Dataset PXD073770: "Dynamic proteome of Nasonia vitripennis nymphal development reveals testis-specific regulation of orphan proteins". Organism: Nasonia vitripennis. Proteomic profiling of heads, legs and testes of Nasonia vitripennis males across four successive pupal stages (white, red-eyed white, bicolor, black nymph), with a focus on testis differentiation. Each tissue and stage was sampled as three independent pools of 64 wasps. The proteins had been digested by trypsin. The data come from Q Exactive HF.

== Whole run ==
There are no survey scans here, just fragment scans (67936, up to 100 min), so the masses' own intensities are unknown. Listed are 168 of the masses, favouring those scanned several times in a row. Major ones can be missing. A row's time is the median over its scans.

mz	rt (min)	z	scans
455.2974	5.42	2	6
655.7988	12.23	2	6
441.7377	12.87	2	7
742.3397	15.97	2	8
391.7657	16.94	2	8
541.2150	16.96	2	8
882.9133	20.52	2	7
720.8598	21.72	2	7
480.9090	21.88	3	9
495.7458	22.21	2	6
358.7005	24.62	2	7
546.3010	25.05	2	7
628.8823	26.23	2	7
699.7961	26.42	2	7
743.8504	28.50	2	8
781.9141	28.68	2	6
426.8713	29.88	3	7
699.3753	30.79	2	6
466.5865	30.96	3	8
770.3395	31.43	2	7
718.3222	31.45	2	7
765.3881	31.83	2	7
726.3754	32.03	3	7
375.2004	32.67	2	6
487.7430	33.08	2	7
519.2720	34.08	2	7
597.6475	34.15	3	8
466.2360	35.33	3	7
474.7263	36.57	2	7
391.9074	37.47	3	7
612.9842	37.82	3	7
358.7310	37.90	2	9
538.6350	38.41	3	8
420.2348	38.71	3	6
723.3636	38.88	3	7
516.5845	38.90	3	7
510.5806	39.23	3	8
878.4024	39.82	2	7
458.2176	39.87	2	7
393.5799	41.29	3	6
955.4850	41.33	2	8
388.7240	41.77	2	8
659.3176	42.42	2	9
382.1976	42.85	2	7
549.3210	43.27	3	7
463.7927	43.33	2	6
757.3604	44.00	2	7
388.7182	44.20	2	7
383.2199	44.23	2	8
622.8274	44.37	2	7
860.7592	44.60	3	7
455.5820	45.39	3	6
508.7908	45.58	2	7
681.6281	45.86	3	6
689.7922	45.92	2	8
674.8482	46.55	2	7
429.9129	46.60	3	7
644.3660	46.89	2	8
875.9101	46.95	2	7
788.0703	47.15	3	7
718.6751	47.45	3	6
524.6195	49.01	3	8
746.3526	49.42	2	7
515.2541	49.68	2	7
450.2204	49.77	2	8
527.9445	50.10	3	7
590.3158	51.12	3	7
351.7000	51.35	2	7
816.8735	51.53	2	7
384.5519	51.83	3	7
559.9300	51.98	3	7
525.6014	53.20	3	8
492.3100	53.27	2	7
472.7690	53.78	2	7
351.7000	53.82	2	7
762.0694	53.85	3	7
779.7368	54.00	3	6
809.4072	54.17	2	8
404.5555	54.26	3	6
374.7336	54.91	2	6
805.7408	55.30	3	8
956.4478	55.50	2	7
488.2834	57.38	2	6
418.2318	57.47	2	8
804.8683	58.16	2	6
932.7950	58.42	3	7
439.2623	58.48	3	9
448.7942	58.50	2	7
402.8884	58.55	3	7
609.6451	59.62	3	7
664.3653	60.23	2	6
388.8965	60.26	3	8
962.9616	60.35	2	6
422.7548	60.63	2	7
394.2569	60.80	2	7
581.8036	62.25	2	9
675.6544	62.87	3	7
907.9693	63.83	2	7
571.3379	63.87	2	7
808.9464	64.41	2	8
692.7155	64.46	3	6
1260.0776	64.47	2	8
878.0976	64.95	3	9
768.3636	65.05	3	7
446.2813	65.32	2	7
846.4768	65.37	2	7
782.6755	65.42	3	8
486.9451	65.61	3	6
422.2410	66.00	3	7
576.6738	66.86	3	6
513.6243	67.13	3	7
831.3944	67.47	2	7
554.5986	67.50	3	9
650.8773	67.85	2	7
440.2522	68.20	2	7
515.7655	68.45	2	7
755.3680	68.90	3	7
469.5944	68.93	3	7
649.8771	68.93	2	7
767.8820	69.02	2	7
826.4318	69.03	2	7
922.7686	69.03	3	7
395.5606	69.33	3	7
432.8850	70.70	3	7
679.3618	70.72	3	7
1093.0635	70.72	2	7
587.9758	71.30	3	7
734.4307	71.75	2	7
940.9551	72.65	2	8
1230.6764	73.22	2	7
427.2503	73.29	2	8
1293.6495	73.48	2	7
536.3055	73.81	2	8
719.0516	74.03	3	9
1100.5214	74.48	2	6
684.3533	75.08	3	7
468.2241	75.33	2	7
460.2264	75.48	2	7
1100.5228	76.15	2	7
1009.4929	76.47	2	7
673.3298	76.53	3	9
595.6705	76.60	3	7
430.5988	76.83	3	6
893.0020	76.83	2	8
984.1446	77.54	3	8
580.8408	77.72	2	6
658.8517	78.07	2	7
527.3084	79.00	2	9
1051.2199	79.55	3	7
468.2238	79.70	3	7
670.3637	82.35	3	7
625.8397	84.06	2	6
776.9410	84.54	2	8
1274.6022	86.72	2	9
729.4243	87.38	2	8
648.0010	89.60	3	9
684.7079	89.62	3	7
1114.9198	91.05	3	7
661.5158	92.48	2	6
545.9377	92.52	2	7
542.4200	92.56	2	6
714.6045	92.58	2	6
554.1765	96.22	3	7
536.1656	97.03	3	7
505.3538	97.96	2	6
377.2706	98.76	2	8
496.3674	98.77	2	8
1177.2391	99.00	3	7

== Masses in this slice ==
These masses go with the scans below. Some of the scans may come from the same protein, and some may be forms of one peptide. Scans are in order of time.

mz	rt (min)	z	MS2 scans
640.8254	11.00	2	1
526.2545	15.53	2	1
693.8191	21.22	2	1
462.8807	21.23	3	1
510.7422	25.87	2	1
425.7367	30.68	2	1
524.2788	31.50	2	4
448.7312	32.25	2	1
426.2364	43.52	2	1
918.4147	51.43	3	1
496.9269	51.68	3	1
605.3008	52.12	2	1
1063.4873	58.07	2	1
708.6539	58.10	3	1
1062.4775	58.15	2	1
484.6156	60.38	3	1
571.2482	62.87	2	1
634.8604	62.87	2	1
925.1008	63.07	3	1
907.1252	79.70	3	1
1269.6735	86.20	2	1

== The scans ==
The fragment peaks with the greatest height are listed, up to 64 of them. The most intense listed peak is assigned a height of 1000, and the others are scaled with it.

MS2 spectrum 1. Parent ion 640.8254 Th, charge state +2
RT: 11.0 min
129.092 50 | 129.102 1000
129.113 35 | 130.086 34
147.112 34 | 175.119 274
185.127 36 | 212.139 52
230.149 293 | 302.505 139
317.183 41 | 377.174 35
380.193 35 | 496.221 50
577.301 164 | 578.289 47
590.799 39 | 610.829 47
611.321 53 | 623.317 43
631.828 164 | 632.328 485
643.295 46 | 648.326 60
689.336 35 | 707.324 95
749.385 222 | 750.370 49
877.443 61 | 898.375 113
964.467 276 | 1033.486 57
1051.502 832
Matches:
  TKSSQTASLSDR 99%
From: Tumor suppressor candidate 3 (A0A7M7LME2)
Matched peaks: 175.119 y1 +R, 377.174 y3 +SD, 577.301 y5 +SL, 648.326 y6 +A, 749.385 y7 +T, 877.443 y8 +Q, 964.467 y9 +S, 1051.502 y10 +S, 230.149 b2 +TK, 317.183 b3 +S, 1033.486 y10-H2O, 212.139 b2-H2O, 631.828 parent-H2O++, 129.113 Imm-R

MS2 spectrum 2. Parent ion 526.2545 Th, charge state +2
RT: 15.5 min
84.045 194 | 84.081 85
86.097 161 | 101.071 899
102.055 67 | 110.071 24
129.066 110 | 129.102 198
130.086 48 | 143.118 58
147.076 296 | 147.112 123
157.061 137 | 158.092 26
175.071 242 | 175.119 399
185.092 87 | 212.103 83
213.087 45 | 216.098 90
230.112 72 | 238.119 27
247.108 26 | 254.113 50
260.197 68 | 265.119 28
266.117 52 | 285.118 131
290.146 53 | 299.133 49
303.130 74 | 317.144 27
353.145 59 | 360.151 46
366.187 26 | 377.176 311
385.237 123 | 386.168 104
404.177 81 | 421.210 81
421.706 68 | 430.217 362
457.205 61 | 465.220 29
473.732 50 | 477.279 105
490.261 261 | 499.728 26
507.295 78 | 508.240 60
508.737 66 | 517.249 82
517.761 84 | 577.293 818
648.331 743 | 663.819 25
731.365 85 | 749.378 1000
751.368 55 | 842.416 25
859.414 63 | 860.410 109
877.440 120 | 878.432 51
Relative to scan 1, this peptide measures about 229.14 Da lighter. The peaks in common include scan 1's y1, y3, y5, y6, y7 and y8.
Matches:
  SSQTASLSDR 99%
From: Tumor suppressor candidate 3 (A0A7M7LME2)
Matched peaks: 175.119 y1 +R, 290.146 y2 +D, 377.176 y3 +S, 490.261 y4 +L, 577.293 y5 +S, 648.331 y6 +A, 749.378 y7 +T, 877.440 y8 +Q, 175.071 b2 +SS, 303.130 b3 +Q, 404.177 b4 +T, 158.092 y1-NH3, 360.151 y3-NH3, 731.365 y7-H2O, 366.187 y7-H2O++, 860.410 y8-NH3, 430.217 y8-H2O++, 473.732 y9-H2O++, 157.061 b2-H2O, 285.118 b3-H2O, 386.168 b4-H2O, 457.205 b5-H2O, 147.076 a2, 517.249 parent-H2O++, 212.103 internal QT-H2O, 216.098 internal SQ, 230.112 internal QT, 299.133 internal SQT-H2O, 317.144 internal SQT, 84.045 Imm-Q-NH3, 86.097 Imm-L/I, 101.071 Imm-Q

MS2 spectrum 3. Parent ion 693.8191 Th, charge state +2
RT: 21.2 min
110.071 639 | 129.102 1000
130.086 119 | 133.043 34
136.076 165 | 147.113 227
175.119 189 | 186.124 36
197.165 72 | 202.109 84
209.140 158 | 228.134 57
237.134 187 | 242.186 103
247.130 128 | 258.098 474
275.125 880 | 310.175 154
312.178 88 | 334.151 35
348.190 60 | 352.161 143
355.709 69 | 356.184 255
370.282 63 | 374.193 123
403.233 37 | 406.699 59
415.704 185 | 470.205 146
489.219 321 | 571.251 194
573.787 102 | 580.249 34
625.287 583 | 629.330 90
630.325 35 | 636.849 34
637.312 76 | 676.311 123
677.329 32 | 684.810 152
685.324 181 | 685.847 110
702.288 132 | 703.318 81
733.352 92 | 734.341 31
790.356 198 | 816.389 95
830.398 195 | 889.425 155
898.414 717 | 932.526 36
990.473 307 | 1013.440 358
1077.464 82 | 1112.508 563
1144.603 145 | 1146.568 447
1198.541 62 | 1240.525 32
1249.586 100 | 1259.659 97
Matches:
  HHVDPVMTC(+57.02)YK 99%
From: Phosphatidylinositol transfer protein N-terminal domain-containing protein (100118122, A0A7M7GCT6)
Matched peaks: 147.113 y1 +K, 310.175 y2 +Y, 470.205 y3 +C(+57.02), 571.251 y4 +T, 702.288 y5 +M, 898.414 y7 +PV, 1013.440 y8 +D, 1112.508 y9 +V, 625.287 y10++ +H, 275.125 b2 +HH, 374.193 b3 +V, 489.219 b4 +D, 816.389 b7 +PVM, 1077.464 b9 +TC(+57.02), 1240.525 b10 +Y, 129.102 y1-H2O, 130.086 y1-NH3, 356.184 b3-H2O, 247.130 a2, 684.810 parent-H2O++, 209.140 internal HV-CO, 237.134 internal HV, 352.161 internal HVD, 110.071 Imm-H, 133.043 Imm-C(cam), 136.076 Imm-Y
Likely also present: KIGVTVSYNNHR (2+, m/z 694.37): 175.119 y1, 242.186 b2, 312.178 y2, 790.356 y6, 889.425 y7, 990.473 y8, 1146.568 y10

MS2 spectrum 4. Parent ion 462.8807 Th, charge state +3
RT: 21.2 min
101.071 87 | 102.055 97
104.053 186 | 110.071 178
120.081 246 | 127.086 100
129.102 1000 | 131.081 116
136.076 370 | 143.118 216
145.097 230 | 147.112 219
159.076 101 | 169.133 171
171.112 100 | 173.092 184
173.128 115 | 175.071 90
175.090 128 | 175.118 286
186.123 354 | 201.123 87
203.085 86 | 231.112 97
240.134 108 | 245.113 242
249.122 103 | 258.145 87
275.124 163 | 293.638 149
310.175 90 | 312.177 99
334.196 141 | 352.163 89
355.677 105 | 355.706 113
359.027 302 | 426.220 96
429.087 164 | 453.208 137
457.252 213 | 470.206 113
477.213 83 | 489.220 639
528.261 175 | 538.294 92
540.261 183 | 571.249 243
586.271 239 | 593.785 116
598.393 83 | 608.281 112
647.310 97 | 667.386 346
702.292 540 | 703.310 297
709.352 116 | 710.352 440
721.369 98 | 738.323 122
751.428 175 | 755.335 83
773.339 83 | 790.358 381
The same neutral mass as scan 3, in a different charge state and at about the same time. The peaks in common include scan 3's b2, b4, y1, y2, y3, y4 and y5.
Matches:
  HHVDPVMTC(+57.02)YK 99%
From: Phosphatidylinositol transfer protein N-terminal domain-containing protein (100118122, A0A7M7GCT6)
Matched peaks: 147.112 y1 +K, 310.175 y2 +Y, 470.206 y3 +C(+57.02), 571.249 y4 +T, 702.292 y5 +M, 275.124 b2 +HH, 489.220 b4 +VD, 245.113 b4++, 586.271 b5 +P, 293.638 b5++, 129.102 y1-H2O, 352.163 internal HVD, 104.053 Imm-M, 110.071 Imm-H, 136.076 Imm-Y
Likely also present: KIGVTVSYNNHR (3+, m/z 463.25): 175.118 y1, 312.177 y2, 426.220 y3, 540.261 y4, 598.393 b6, 790.358 y6

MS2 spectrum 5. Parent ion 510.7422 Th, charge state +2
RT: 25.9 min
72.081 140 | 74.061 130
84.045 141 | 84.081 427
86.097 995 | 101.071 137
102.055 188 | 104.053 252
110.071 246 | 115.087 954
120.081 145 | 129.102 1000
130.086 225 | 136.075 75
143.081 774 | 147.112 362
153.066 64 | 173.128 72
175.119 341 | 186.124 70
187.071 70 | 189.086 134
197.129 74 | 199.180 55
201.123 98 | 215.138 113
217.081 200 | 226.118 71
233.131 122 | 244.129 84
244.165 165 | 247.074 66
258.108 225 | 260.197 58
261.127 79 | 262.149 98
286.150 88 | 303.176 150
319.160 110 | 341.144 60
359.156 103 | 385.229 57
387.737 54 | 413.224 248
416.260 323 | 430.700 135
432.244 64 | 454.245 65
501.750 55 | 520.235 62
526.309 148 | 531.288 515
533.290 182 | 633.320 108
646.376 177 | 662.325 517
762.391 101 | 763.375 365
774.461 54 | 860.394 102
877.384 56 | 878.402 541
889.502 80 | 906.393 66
Matches:
  AADTMDIQR 99%
From: Tumor suppressor candidate 3 (A0A7M7LME2)
Matched peaks: 175.119 y1 +R, 303.176 y2 +Q, 416.260 y3 +I, 531.288 y4 +D, 662.325 y5 +M, 763.375 y6 +T, 878.402 y7 +D, 143.081 b2 +AA, 258.108 b3 +D, 359.156 b4 +T, 286.150 y2-NH3, 860.394 y7-H2O, 430.700 y7-H2O++, 341.144 b4-H2O, 115.087 a2, 187.071 internal AD, 189.086 internal DT-CO, 217.081 internal DT, 247.074 internal MD, 74.061 Imm-T, 84.045 Imm-Q-NH3, 86.097 Imm-L/I, 101.071 Imm-Q, 104.053 Imm-M

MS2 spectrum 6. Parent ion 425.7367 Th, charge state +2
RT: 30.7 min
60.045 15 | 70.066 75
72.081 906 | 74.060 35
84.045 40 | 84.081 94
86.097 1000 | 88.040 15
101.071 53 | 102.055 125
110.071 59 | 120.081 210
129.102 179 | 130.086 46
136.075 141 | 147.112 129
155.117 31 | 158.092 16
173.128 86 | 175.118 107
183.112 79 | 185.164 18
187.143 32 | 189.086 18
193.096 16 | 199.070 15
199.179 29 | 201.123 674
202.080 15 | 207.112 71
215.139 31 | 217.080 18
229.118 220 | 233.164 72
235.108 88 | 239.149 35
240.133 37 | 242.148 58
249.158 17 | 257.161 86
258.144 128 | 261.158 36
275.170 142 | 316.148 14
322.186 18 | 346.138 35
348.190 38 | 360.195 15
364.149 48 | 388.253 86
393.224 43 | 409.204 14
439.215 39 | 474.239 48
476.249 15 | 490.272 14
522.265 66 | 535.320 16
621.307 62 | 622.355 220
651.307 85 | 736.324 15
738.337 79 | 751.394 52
Matches:
  VESFIQK 99%
From: Phosphatidylinositol transfer protein N-terminal domain-containing protein (100118122, A0A7M7GCT6)
Matched peaks: 147.112 y1 +K, 275.170 y2 +Q, 388.253 y3 +I, 535.320 y4 +F, 622.355 y5 +S, 751.394 y6 +E, 229.118 b2 +VE, 316.148 b3 +S, 129.102 y1-H2O, 130.086 y1-NH3, 257.161 y2-H2O, 258.144 y2-NH3, 201.123 a2, 189.086 internal ES-CO, 199.070 internal ES-H2O, 207.112 internal SF-CO, 217.080 internal ES, 233.164 internal FI-CO, 235.108 internal SF, 242.148 internal IQ, 261.158 internal FI, 346.138 internal ESF-H2O, 348.190 internal SFI, 364.149 internal ESF, 476.249 internal SFIQ, 60.045 Imm-S, 72.081 Imm-V, 84.045 Imm-E-H2O, 84.081 Imm-K-NH3, 86.097 Imm-L/I, 101.071 Imm-Q, 102.055 Imm-E, 120.081 Imm-F
Likely also present: LSEEAFR (2+, m/z 426.22): 175.118 y1, 322.186 y2, 393.224 y3, 522.265 y4, 651.307 y5, 738.337 y6

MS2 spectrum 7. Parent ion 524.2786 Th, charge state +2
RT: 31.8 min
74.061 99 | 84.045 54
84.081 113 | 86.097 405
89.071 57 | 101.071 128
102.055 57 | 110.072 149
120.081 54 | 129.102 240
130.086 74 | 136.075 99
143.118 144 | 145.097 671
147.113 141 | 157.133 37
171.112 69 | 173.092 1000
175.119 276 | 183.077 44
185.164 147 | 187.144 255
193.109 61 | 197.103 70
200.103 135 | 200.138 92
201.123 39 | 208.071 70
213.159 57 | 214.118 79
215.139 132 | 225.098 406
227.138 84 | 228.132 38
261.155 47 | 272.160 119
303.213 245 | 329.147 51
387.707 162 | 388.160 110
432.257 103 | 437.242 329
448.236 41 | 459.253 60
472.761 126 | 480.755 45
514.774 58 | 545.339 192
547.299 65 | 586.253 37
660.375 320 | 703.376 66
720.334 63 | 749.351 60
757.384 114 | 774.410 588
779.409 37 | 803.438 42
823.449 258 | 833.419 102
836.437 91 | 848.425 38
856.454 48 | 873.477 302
Matches:
  SHYLVIC(+57.02)R 90%
From: Uncharacterized protein (A0A7M7IMZ6)
Matched peaks: 175.119 y1 +R, 448.236 y3 +IC(+57.02), 547.299 y4 +V, 660.375 y5 +L, 823.449 y6 +Y, 480.755 y7++ +H, 225.098 b2 +SH, 388.160 b3 +Y, 197.103 a2, 86.097 Imm-L/I, 110.072 Imm-H, 136.075 Imm-Y
Likely also present: TILC(+57.02)TPTGGK (2+, m/z 524.28): 147.113 y1, 215.139 b2, 261.155 y3, 459.253 y5, 720.334 y7, 833.419 y8

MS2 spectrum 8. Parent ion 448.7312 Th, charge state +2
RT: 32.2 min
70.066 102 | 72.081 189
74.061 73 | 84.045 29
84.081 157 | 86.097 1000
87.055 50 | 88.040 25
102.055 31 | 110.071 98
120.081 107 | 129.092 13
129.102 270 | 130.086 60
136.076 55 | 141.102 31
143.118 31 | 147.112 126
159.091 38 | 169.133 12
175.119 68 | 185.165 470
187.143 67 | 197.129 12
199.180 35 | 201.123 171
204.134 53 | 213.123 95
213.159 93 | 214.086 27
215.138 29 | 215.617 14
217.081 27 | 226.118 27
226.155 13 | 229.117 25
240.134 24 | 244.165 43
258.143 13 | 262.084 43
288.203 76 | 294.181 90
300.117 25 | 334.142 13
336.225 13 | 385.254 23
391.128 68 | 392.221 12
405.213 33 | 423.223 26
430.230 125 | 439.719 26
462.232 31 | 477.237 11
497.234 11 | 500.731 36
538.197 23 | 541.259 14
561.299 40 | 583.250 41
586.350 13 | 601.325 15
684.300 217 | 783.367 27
Matches:
  LVTC(+57.02)EFK 99%
From: Phosphatidylinositol transfer protein N-terminal domain-containing protein (100118122, A0A7M7GCT6)
Matched peaks: 147.112 y1 +K, 294.181 y2 +F, 423.223 y3 +E, 583.250 y4 +C(+57.02), 684.300 y5 +T, 783.367 y6 +V, 213.159 b2 +LV, 129.102 y1-H2O, 130.086 y1-NH3, 405.213 y3-H2O, 334.142 y5-NH3++, 185.165 a2, 201.123 internal VT, 262.084 internal TC(+57.02), 391.128 internal TC(+57.02)E, 538.197 internal TC(+57.02)EF, 72.081 Imm-V, 74.061 Imm-T, 84.045 Imm-E-H2O, 84.081 Imm-K-NH3, 86.097 Imm-L/I, 102.055 Imm-E, 120.081 Imm-F

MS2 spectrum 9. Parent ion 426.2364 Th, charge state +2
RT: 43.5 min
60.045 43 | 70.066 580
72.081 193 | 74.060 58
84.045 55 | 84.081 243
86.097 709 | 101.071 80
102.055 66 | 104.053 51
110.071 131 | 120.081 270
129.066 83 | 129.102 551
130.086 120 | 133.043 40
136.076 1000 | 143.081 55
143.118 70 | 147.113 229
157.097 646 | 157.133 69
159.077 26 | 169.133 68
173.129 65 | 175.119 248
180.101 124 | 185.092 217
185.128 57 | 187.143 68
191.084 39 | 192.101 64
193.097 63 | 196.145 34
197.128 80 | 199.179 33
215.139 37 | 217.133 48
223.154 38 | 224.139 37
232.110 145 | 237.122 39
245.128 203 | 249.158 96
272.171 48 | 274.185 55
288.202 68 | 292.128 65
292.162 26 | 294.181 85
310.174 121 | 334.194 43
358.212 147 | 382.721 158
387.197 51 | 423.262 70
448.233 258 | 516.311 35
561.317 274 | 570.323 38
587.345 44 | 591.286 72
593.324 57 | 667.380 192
Matches:
  SPPFIYK 99%
From: Tumor suppressor candidate 3 (A0A7M7LME2)
Matched peaks: 147.113 y1 +K, 310.174 y2 +Y, 423.262 y3 +I, 570.323 y4 +F, 667.380 y5 +P, 334.194 y5++, 382.721 y6++ +P, 185.092 b2 +SP, 129.102 y1-H2O, 130.086 y1-NH3, 60.045 a1, 157.097 a2, 217.133 internal PF-CO, 245.128 internal PF, 358.212 internal PFI, 70.066 Imm-P, 84.081 Imm-K-NH3, 86.097 Imm-L/I, 120.081 Imm-F, 136.076 Imm-Y

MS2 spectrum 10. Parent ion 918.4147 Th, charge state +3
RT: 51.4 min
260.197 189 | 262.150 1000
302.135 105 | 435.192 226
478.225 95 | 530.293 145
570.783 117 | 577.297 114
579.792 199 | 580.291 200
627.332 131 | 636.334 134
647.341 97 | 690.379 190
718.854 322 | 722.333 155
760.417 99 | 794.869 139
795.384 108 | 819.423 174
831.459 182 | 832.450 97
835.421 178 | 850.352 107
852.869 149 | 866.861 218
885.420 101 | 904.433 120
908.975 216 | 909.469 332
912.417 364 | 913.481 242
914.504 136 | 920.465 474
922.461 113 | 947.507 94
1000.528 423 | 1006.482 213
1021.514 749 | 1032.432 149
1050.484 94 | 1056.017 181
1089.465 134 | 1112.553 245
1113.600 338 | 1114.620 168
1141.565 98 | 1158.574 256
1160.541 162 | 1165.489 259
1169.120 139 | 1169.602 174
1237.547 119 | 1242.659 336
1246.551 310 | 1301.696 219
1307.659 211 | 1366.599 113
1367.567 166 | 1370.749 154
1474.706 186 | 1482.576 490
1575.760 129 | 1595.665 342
Matches:
  YRDPC(+57.02)SASLDSDDLHTTELVTDSR 99%
From: Uncharacterized protein (A0A7M7IMZ6)
Matched peaks: 262.150 y2 +SR, 478.225 y4 +TD, 577.297 y5 +V, 690.379 y6 +L, 819.423 y7 +E, 920.465 y8 +T, 1021.514 y9 +T, 1158.574 y10 +H, 579.792 y10++, 636.334 y11++ +L, 794.869 y14++ +SDD, 435.192 b3 +YRD, 850.352 b7, 1050.484 b9 +SL, 1165.489 b10 +D, 1367.567 b12 +SD, 1482.576 b13 +D, 1595.665 b14 +L, 866.861 b15++ +H, 1032.432 b18++ +TTE, 1246.551 b22++, 1141.565 y10-NH3, 570.783 y10-H2O++, 627.332 y11-H2O++, 1237.547 b22-H2O++, 912.417 parent-H2O+++, 580.291 y10++ 13C

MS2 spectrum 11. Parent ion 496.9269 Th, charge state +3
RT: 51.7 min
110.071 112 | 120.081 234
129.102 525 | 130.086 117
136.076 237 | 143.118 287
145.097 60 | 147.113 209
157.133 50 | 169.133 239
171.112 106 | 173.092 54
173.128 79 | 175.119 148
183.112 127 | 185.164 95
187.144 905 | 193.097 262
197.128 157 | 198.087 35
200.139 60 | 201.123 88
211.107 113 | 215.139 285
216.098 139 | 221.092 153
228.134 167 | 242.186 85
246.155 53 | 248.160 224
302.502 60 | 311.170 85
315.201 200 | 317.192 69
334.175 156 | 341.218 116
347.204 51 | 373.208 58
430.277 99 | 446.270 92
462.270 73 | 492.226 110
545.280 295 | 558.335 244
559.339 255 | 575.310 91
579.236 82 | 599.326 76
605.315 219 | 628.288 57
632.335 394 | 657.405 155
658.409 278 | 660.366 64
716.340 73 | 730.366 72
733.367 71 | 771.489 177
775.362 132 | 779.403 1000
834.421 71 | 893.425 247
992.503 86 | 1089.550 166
Matches:
  LNTAPVYMHFPAK 99%
From: Tumor suppressor candidate 3 (A0A7M7LME2)
Matched peaks: 147.113 y1 +K, 315.201 y3 +PA, 462.270 y4 +F, 599.326 y5 +H, 730.366 y6 +M, 893.425 y7 +Y, 992.503 y8 +V, 1089.550 y9 +P, 545.280 y9++, 228.134 b2 +LN, 129.102 y1-H2O, 130.086 y1-NH3, 201.123 y2-NH3, 211.107 b2-NH3, 311.170 b3-H2O, 200.139 a2, 579.236 internal YMHF, 628.288 internal PVYMH, 775.362 internal PVYMHF, 110.071 Imm-H, 120.081 Imm-F, 136.076 Imm-Y
Likely also present: IKISLTTQLEDTK (3+, m/z 497.29): 242.186 b2, 248.160 y2, 492.226 y4, 605.315 y5, 733.367 y6, 834.421 y7

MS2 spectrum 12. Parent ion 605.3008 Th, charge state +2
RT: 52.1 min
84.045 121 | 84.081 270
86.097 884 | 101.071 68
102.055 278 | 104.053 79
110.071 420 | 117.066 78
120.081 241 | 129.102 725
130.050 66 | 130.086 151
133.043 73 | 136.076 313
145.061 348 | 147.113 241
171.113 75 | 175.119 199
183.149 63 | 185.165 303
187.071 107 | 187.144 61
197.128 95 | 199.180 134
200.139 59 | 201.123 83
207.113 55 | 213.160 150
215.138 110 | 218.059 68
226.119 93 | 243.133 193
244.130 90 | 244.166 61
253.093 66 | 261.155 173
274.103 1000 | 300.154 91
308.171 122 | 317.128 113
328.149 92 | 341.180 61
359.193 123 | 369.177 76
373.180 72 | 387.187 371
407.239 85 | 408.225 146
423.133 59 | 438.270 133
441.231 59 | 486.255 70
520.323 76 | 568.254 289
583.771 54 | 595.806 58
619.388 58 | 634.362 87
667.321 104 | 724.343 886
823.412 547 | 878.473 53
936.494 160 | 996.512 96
Matches:
  SGELVGVC(+57.02)FNK 99%
From: N-acetyltransferase domain-containing protein (107980479, A0A7M7IYY3)
Matched peaks: 147.113 y1 +K, 261.155 y2 +N, 408.225 y3 +F, 568.254 y4 +C(+57.02), 667.321 y5 +V, 724.343 y6 +G, 823.412 y7 +V, 936.494 y8 +L, 145.061 b2 +SG, 274.103 b3 +E, 387.187 b4 +L, 486.255 b5 +V, 129.102 y1-H2O, 130.086 y1-NH3, 244.130 y2-NH3, 369.177 b4-H2O, 117.066 a2, 359.193 a4, 185.165 internal LV-CO, 187.071 internal GE, 213.160 internal LV, 215.138 internal EL-CO, 243.133 internal EL, 300.154 internal GEL, 317.128 internal GVC(+57.02), 84.045 Imm-E-H2O, 84.081 Imm-K-NH3, 86.097 Imm-L/I, 102.055 Imm-E, 120.081 Imm-F, 133.043 Imm-C(cam)

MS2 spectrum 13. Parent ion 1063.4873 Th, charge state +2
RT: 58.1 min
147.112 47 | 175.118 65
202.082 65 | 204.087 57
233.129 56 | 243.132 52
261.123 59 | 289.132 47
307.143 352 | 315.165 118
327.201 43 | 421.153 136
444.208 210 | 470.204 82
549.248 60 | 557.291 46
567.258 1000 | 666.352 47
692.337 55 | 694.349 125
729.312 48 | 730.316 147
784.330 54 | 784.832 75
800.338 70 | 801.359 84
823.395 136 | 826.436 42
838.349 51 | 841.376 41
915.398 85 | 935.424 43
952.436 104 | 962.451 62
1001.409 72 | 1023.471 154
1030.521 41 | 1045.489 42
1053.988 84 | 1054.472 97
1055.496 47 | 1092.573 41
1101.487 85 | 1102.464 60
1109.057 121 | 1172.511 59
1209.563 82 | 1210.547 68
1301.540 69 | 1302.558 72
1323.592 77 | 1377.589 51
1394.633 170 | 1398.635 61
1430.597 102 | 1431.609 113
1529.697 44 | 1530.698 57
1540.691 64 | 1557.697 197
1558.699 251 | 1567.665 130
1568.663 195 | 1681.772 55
Matches:
  NSLEIHEEAWNAYPYC(+57.02)K via the M+2 peak 99%
From: Phosphatidylinositol transfer protein N-terminal domain-containing protein (100118122, A0A7M7GCT6)
Matched peaks: 147.112 y1 +K, 307.143 y2 +C(+57.02), 470.204 y3 +Y, 567.258 y4 +P, 730.316 y5 +Y, 801.359 y6 +A, 915.398 y7 +N, 1101.487 y8 +W, 1172.511 y9 +A, 1301.540 y10 +E, 1430.597 y11 +E, 1567.665 y12 +H, 784.330 y12++, 202.082 b2 +NS, 315.165 b3 +L, 444.208 b4 +E, 557.291 b5 +I, 694.349 b6 +H, 823.395 b7 +E, 952.436 b8 +E, 1023.471 b9 +A, 1209.563 b10 +W, 1323.592 b11 +N, 1394.633 b12 +A, 1557.697 b13 +Y, 289.132 y2-H2O, 549.248 y4-H2O, 1377.589 b12-NH3, 666.352 a6, 1529.697 a13, 233.129 internal YP-CO, 243.132 internal LE, 261.123 internal YP, 421.153 internal PYC(+57.02), 784.832 y12++ 13C, 1431.609 y11 13C, 1530.698 a13 13C, 1558.699 b13 13C, 1568.663 y12 13C

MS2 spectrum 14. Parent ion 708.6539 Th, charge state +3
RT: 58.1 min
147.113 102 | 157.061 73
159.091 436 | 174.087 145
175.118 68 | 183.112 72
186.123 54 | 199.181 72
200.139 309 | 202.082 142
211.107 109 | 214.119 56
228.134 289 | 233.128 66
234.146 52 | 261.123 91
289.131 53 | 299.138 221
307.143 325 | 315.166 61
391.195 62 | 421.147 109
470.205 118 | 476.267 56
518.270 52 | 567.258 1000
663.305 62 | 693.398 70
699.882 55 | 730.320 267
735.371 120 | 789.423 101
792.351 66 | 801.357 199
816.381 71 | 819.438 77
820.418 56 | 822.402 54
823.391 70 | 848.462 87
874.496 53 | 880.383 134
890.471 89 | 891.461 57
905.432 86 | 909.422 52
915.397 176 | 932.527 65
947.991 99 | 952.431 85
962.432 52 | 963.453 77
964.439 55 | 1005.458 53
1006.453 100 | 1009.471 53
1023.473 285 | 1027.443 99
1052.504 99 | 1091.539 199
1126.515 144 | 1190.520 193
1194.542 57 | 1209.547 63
Matches:
  NSLEIHEEAWNAYPYC(+57.02)K 99%
From: Phosphatidylinositol transfer protein N-terminal domain-containing protein (100118122, A0A7M7GCT6)
Matched peaks: 147.113 y1 +K, 307.143 y2 +C(+57.02), 470.205 y3 +Y, 567.258 y4 +P, 730.320 y5 +Y, 801.357 y6 +A, 915.397 y7 +N, 1005.458 y16++, 202.082 b2 +NS, 315.166 b3 +L, 823.391 b7, 952.431 b8 +E, 1023.473 b9 +A, 1209.547 b10 +W, 289.131 y2-H2O, 1006.453 b9-NH3, 174.087 a2, 233.128 internal YP-CO, 261.123 internal YP, 159.091 Imm-W
Likely also present: GFC(+57.02)FLEYESHK (2+, m/z 708.82): 663.305 y5, 792.351 y6, 905.432 y7, 1052.504 y8

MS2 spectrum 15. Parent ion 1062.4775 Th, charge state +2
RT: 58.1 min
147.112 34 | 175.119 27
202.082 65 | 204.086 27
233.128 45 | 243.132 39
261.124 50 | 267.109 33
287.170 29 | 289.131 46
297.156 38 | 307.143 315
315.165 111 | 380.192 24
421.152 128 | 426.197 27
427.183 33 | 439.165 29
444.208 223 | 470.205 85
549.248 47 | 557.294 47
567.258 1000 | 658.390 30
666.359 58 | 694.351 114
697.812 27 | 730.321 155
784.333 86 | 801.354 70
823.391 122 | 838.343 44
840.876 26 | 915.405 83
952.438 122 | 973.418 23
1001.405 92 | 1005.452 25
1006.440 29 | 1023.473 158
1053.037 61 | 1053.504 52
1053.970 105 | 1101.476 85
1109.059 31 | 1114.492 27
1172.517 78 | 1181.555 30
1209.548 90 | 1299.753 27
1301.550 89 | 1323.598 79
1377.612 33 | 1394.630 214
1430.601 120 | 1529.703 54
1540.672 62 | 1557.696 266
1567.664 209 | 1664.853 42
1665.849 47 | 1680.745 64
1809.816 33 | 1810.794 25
Same neutral mass as scan 14, at another charge and at about the same time. The peaks in common include that scan's y1, y2, y3, y4, y5, y6, y7 and y16++.
Matches:
  NSLEIHEEAWNAYPYC(+57.02)K 99%
From: Phosphatidylinositol transfer protein N-terminal domain-containing protein (100118122, A0A7M7GCT6)
Matched peaks: 147.112 y1 +K, 307.143 y2 +C(+57.02), 470.205 y3 +Y, 567.258 y4 +P, 730.321 y5 +Y, 801.354 y6 +A, 915.405 y7 +N, 1101.476 y8 +W, 1172.517 y9 +A, 1301.550 y10 +E, 1430.601 y11 +E, 1567.664 y12 +H, 784.333 y12++, 1680.745 y13 +I, 840.876 y13++, 1005.452 y16++ +SLE, 202.082 b2 +NS, 315.165 b3 +L, 444.208 b4 +E, 557.294 b5 +I, 694.351 b6 +H, 823.391 b7 +E, 952.438 b8 +E, 1023.473 b9 +A, 1209.548 b10 +W, 1323.598 b11 +N, 1394.630 b12 +A, 697.812 b12++, 1557.696 b13 +Y, 289.131 y2-H2O, 549.248 y4-H2O, 297.156 b3-H2O, 426.197 b4-H2O, 427.183 b4-NH3, 1006.440 b9-NH3, 1377.612 b12-NH3, 1540.672 b13-NH3, 287.170 a3, 666.359 a6, 1181.555 a10, 1529.703 a13, 1053.970 parent-NH3++, 233.128 internal YP-CO, 243.132 internal LE, 261.124 internal YP, 267.109 internal HE, 380.192 internal EIH, 421.152 internal PYC(+57.02)

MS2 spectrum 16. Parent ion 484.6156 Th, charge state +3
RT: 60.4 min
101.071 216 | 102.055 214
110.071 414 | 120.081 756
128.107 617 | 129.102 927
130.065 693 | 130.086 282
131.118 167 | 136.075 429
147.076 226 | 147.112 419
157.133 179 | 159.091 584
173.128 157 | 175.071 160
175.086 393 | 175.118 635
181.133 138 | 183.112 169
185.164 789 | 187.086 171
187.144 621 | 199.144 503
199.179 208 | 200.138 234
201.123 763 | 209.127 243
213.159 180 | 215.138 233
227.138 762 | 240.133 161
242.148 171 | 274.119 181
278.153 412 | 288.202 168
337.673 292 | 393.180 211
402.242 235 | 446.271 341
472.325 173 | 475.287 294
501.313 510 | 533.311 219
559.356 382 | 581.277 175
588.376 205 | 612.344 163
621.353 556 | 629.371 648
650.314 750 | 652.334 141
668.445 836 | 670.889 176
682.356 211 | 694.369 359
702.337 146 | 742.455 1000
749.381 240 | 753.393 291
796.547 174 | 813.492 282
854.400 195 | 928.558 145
Matches:
  SSLVHQLQLSLAR 90%
From: Rho-associated protein kinase let-502 (A0A7M7QL86)
Matched peaks: 175.118 y1 +R, 446.271 y4 +SLA, 559.356 y5 +L, 928.558 y8 +QLQ, 533.311 y9++ +H, 175.071 b2 +SS, 652.334 b6, 147.076 a2, 101.071 Imm-Q, 110.071 Imm-H
Likely also present: SKNWWVGSIDMK (3+, m/z 484.24): 147.112 y1, 278.153 y2, 393.180 y3, 650.314 y6, 702.337 b5, 749.381 y7

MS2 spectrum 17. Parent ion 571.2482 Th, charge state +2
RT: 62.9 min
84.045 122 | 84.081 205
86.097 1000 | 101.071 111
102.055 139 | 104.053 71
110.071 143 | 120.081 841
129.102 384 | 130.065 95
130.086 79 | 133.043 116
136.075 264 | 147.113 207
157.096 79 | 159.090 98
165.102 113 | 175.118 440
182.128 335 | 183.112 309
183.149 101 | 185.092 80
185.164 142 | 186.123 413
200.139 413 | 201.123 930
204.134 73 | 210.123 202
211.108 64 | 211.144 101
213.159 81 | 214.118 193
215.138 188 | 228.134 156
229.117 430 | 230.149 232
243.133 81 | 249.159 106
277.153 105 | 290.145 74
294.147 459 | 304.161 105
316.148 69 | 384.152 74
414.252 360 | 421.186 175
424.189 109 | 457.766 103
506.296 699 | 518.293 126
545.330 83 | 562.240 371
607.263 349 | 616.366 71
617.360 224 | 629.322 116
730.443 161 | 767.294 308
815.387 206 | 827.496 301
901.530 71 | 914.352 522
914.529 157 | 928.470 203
Matches:
  QVFC(+57.02)WMDR 99%
From: Phosphatidylinositol transfer protein N-terminal domain-containing protein (100118122, A0A7M7GCT6)
Matched peaks: 175.118 y1 +R, 290.145 y2 +D, 421.186 y3 +M, 607.263 y4 +W, 767.294 y5 +C(+57.02), 384.152 y5++, 228.134 b2 +QV, 210.123 b2-H2O, 211.108 b2-NH3, 101.071 a1, 200.139 a2, 562.240 parent-H2O++, 84.045 Imm-Q-NH3, 104.053 Imm-M, 120.081 Imm-F, 133.043 Imm-C(cam), 159.090 Imm-W

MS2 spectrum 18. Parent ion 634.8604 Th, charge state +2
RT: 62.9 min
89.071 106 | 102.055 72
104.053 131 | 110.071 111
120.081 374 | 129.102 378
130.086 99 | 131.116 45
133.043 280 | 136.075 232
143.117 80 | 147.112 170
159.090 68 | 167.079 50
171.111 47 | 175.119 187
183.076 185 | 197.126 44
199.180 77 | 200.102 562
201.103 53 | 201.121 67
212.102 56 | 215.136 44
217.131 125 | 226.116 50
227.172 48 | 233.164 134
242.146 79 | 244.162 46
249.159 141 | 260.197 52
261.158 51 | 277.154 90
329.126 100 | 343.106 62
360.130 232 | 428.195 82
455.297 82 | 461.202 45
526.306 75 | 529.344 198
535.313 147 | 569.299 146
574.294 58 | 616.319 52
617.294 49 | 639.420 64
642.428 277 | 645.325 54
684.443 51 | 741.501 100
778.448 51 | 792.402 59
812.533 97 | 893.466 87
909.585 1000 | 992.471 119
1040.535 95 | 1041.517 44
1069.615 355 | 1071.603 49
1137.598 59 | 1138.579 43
Matches:
  AQC(+57.02)PAVIGLAIR 99%
From: Elongin-B (A0A7M7G4Q0)
Matched peaks: 175.119 y1 +R, 529.344 y5, 642.428 y6 +I, 741.501 y7 +V, 812.533 y8 +A, 909.585 y9 +P, 455.297 y9++, 1069.615 y10 +C(+57.02), 535.313 y10++, 200.102 b2 +AQ, 360.130 b3 +C(+57.02), 183.076 b2-NH3, 343.106 b3-NH3, 143.117 internal AV-CO, 171.111 internal AV, 329.126 internal C(+57.02)PA, 428.195 internal C(+57.02)PAV, 133.043 Imm-C(cam)

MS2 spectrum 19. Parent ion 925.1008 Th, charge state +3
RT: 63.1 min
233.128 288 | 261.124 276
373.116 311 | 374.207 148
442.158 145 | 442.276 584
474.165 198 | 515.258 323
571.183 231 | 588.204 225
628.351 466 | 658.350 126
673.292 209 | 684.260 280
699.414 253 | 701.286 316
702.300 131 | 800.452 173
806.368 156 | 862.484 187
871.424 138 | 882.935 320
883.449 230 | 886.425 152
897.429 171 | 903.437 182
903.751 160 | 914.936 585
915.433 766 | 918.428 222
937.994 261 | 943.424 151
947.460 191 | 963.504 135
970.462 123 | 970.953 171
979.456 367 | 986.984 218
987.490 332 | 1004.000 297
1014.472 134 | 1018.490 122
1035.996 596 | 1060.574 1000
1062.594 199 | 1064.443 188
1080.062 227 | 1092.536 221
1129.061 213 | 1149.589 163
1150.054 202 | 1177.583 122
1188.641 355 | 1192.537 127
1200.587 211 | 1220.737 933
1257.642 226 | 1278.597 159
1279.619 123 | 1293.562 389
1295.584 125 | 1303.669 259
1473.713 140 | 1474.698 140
Matches:
  C(+57.02)PDTNILEGPM(+15.99)SHDQPTYASVPGIR via the M+2 peak 98%
From: Uncharacterized protein (A0A7M7IMZ6)
Matched peaks: 442.276 y4, 699.414 y7 +ASV, 862.484 y8 +Y, 1060.574 y10 +PT, 1188.641 y11 +Q, 1303.669 y12 +D, 886.425 y16++, 914.936 y17++ +G, 979.456 y18++ +E, 1035.996 y19++ +L, 1092.536 y20++ +I, 373.116 b3 +C(+57.02)PD, 474.165 b4 +T, 588.204 b5 +N, 701.286 b6 +I, 943.424 b8 +LE, 882.935 y17-CH4SO++, 947.460 y18-CH4SO++, 970.462 y18-H2O++, 970.953 y18-NH3++, 1004.000 y19-CH4SO++, 571.183 b5-NH3, 684.260 b6-NH3, 673.292 a6, 918.428 parent-H2O+++, 915.433 y17++ 13C

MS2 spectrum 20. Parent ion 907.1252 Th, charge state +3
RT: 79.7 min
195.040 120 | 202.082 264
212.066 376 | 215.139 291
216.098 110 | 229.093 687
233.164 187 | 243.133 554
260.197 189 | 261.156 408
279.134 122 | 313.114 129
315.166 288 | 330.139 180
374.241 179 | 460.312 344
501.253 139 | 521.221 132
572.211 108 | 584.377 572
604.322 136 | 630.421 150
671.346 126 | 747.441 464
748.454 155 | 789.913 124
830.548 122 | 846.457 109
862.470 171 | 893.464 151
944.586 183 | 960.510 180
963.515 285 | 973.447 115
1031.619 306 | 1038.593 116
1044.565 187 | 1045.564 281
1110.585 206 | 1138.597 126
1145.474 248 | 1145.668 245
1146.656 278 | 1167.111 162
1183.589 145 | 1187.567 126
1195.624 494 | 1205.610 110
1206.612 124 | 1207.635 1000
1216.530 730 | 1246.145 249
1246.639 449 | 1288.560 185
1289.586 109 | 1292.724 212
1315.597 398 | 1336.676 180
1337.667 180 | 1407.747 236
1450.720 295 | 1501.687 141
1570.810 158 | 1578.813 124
Matches:
  NNTGGGEGIEVLKNEPFTDYPLLGGK 99%
From: Phosphatidylinositol transfer protein N-terminal domain-containing protein (100118122, A0A7M7GCT6)
Matched peaks: 261.156 y3 +GGK, 374.241 y4 +L, 584.377 y6 +PL, 747.441 y7 +Y, 862.470 y8 +D, 963.515 y9 +T, 1110.585 y10 +F, 1207.635 y11 +P, 604.322 y11++, 1336.676 y12 +E, 1450.720 y13 +N, 1578.813 y14 +K, 789.913 y14++, 846.457 y15++ +L, 960.510 y17++ +EV, 1045.564 y19++ +GI, 1138.597 y21++ +GE, 1167.111 y22++ +G, 1195.624 y23++ +G, 1246.145 y24++ +T, 229.093 b2 +NN, 330.139 b3 +T, 212.066 b2-NH3, 313.114 b3-NH3, 215.139 internal IE-CO, 216.098 internal NT, 243.133 internal IE, 1246.639 y24++ 13C

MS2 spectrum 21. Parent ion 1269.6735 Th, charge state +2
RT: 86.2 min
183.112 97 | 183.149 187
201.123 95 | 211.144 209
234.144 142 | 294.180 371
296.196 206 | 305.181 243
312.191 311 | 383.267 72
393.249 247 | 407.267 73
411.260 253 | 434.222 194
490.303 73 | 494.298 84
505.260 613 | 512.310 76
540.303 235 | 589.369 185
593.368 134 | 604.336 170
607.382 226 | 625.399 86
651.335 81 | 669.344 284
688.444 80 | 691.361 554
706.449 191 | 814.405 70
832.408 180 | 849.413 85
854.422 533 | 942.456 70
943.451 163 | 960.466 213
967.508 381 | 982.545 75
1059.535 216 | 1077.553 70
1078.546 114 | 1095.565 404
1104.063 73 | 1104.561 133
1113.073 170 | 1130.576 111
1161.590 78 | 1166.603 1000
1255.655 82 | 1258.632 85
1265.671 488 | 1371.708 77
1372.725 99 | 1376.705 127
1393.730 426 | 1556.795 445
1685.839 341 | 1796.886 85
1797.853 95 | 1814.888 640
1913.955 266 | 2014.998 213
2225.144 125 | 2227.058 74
Matches:
  VTLPLTVEEYQVAQLYSVAEASK 99%
From: Phosphatidylinositol transfer protein N-terminal domain-containing protein (100118122, A0A7M7GCT6)
Matched peaks: 234.144 y2 +SK, 305.181 y3 +A, 434.222 y4 +E, 505.260 y5 +A, 604.336 y6 +V, 691.361 y7 +S, 854.422 y8 +Y, 967.508 y9 +L, 1095.565 y10 +Q, 1166.603 y11 +A, 1265.671 y12 +V, 1393.730 y13 +Q, 1556.795 y14 +Y, 1685.839 y15 +E, 1814.888 y16 +E, 1913.955 y17 +V, 2014.998 y18 +T, 2225.144 y20 +PL, 1113.073 y20++, 201.123 b2 +VT, 411.260 b4 +LP, 982.545 b9, 1372.725 b12 +YQV, 1077.553 y10-H2O, 1078.546 y10-NH3, 1376.705 y13-NH3, 1797.853 y16-NH3, 1104.063 y20-H2O++, 1104.561 y20-NH3++, 183.112 b2-H2O, 296.196 b3-H2O, 393.249 b4-H2O, 607.382 b6-H2O, 706.449 b7-H2O, 1255.655 b11-H2O, 383.267 a4, 183.149 internal LP-CO, 211.144 internal LP, 294.180 internal TLP-H2O, 312.191 internal TLP, 540.303 internal PLTVE, 669.344 internal PLTVEE

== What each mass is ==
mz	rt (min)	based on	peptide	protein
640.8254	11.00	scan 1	TKSSQTASLSDR	Tumor suppressor candidate 3 (A0A7M7LME2)
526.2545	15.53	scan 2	SSQTASLSDR	Tumor suppressor candidate 3 (A0A7M7LME2)
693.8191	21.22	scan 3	HHVDPVMTC(+57.02)YK	Phosphatidylinositol transfer protein N-terminal domain-containing protein (A0A7M7GCT6)
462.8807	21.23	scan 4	HHVDPVMTC(+57.02)YK	Phosphatidylinositol transfer protein N-terminal domain-containing protein (A0A7M7GCT6)
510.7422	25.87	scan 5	AADTMDIQR	Tumor suppressor candidate 3 (A0A7M7LME2)
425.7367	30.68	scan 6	VESFIQK	Phosphatidylinositol transfer protein N-terminal domain-containing protein (A0A7M7GCT6)
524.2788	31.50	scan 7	SHYLVIC(+57.02)R	Uncharacterized protein (A0A7M7IMZ6)
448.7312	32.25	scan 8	LVTC(+57.02)EFK	Phosphatidylinositol transfer protein N-terminal domain-containing protein (A0A7M7GCT6)
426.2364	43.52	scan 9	SPPFIYK	Tumor suppressor candidate 3 (A0A7M7LME2)
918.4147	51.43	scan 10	YRDPC(+57.02)SASLDSDDLHTTELVTDSR	Uncharacterized protein (A0A7M7IMZ6)
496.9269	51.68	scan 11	LNTAPVYMHFPAK	Tumor suppressor candidate 3 (A0A7M7LME2)
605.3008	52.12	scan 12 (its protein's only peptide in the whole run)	SGELVGVC(+57.02)FNK	N-acetyltransferase domain-containing protein (A0A7M7IYY3) (rests on one peptide)
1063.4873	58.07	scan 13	NSLEIHEEAWNAYPYC(+57.02)K via the M+2 peak	Phosphatidylinositol transfer protein N-terminal domain-containing protein (A0A7M7GCT6)
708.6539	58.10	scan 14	NSLEIHEEAWNAYPYC(+57.02)K	Phosphatidylinositol transfer protein N-terminal domain-containing protein (A0A7M7GCT6)
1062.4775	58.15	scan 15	NSLEIHEEAWNAYPYC(+57.02)K	Phosphatidylinositol transfer protein N-terminal domain-containing protein (A0A7M7GCT6)
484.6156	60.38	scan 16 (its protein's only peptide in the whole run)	SSLVHQLQLSLAR	Rho-associated protein kinase let-502 (A0A7M7QL86) (rests on one peptide)
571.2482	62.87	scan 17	QVFC(+57.02)WMDR	Phosphatidylinositol transfer protein N-terminal domain-containing protein (A0A7M7GCT6)
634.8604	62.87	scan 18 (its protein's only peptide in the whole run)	AQC(+57.02)PAVIGLAIR	Elongin-B (A0A7M7G4Q0) (rests on one peptide)
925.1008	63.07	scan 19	C(+57.02)PDTNILEGPM(+15.99)SHDQPTYASVPGIR via the M+2 peak	Uncharacterized protein (A0A7M7IMZ6)
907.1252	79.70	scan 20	NNTGGGEGIEVLKNEPFTDYPLLGGK	Phosphatidylinositol transfer protein N-terminal domain-containing protein (A0A7M7GCT6)
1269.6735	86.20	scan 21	VTLPLTVEEYQVAQLYSVAEASK	Phosphatidylinositol transfer protein N-terminal domain-containing protein (A0A7M7GCT6)

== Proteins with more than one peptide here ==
- Scans 1, 2, 5, 9 and 11: 5 peptides of Tumor suppressor candidate 3 (A0A7M7LME2). These scans cover residues 26-37, 130-142, 147-155 and 238-244 of its 331 residues.
- Scans 3, 4, 6, 8, 13, 14, 15, 17, 20 and 21: 7 peptides of Phosphatidylinositol transfer protein N-terminal domain-containing protein (100118122, A0A7M7GCT6). These scans cover residues 8-56, 84-100, 185-202, 210-216 and 228-235 of its 271 residues.
- Scans 7, 10 and 19: 3 peptides of Uncharacterized protein (A0A7M7IMZ6). These scans cover residues 233-256 and 294-326 of its 378 residues.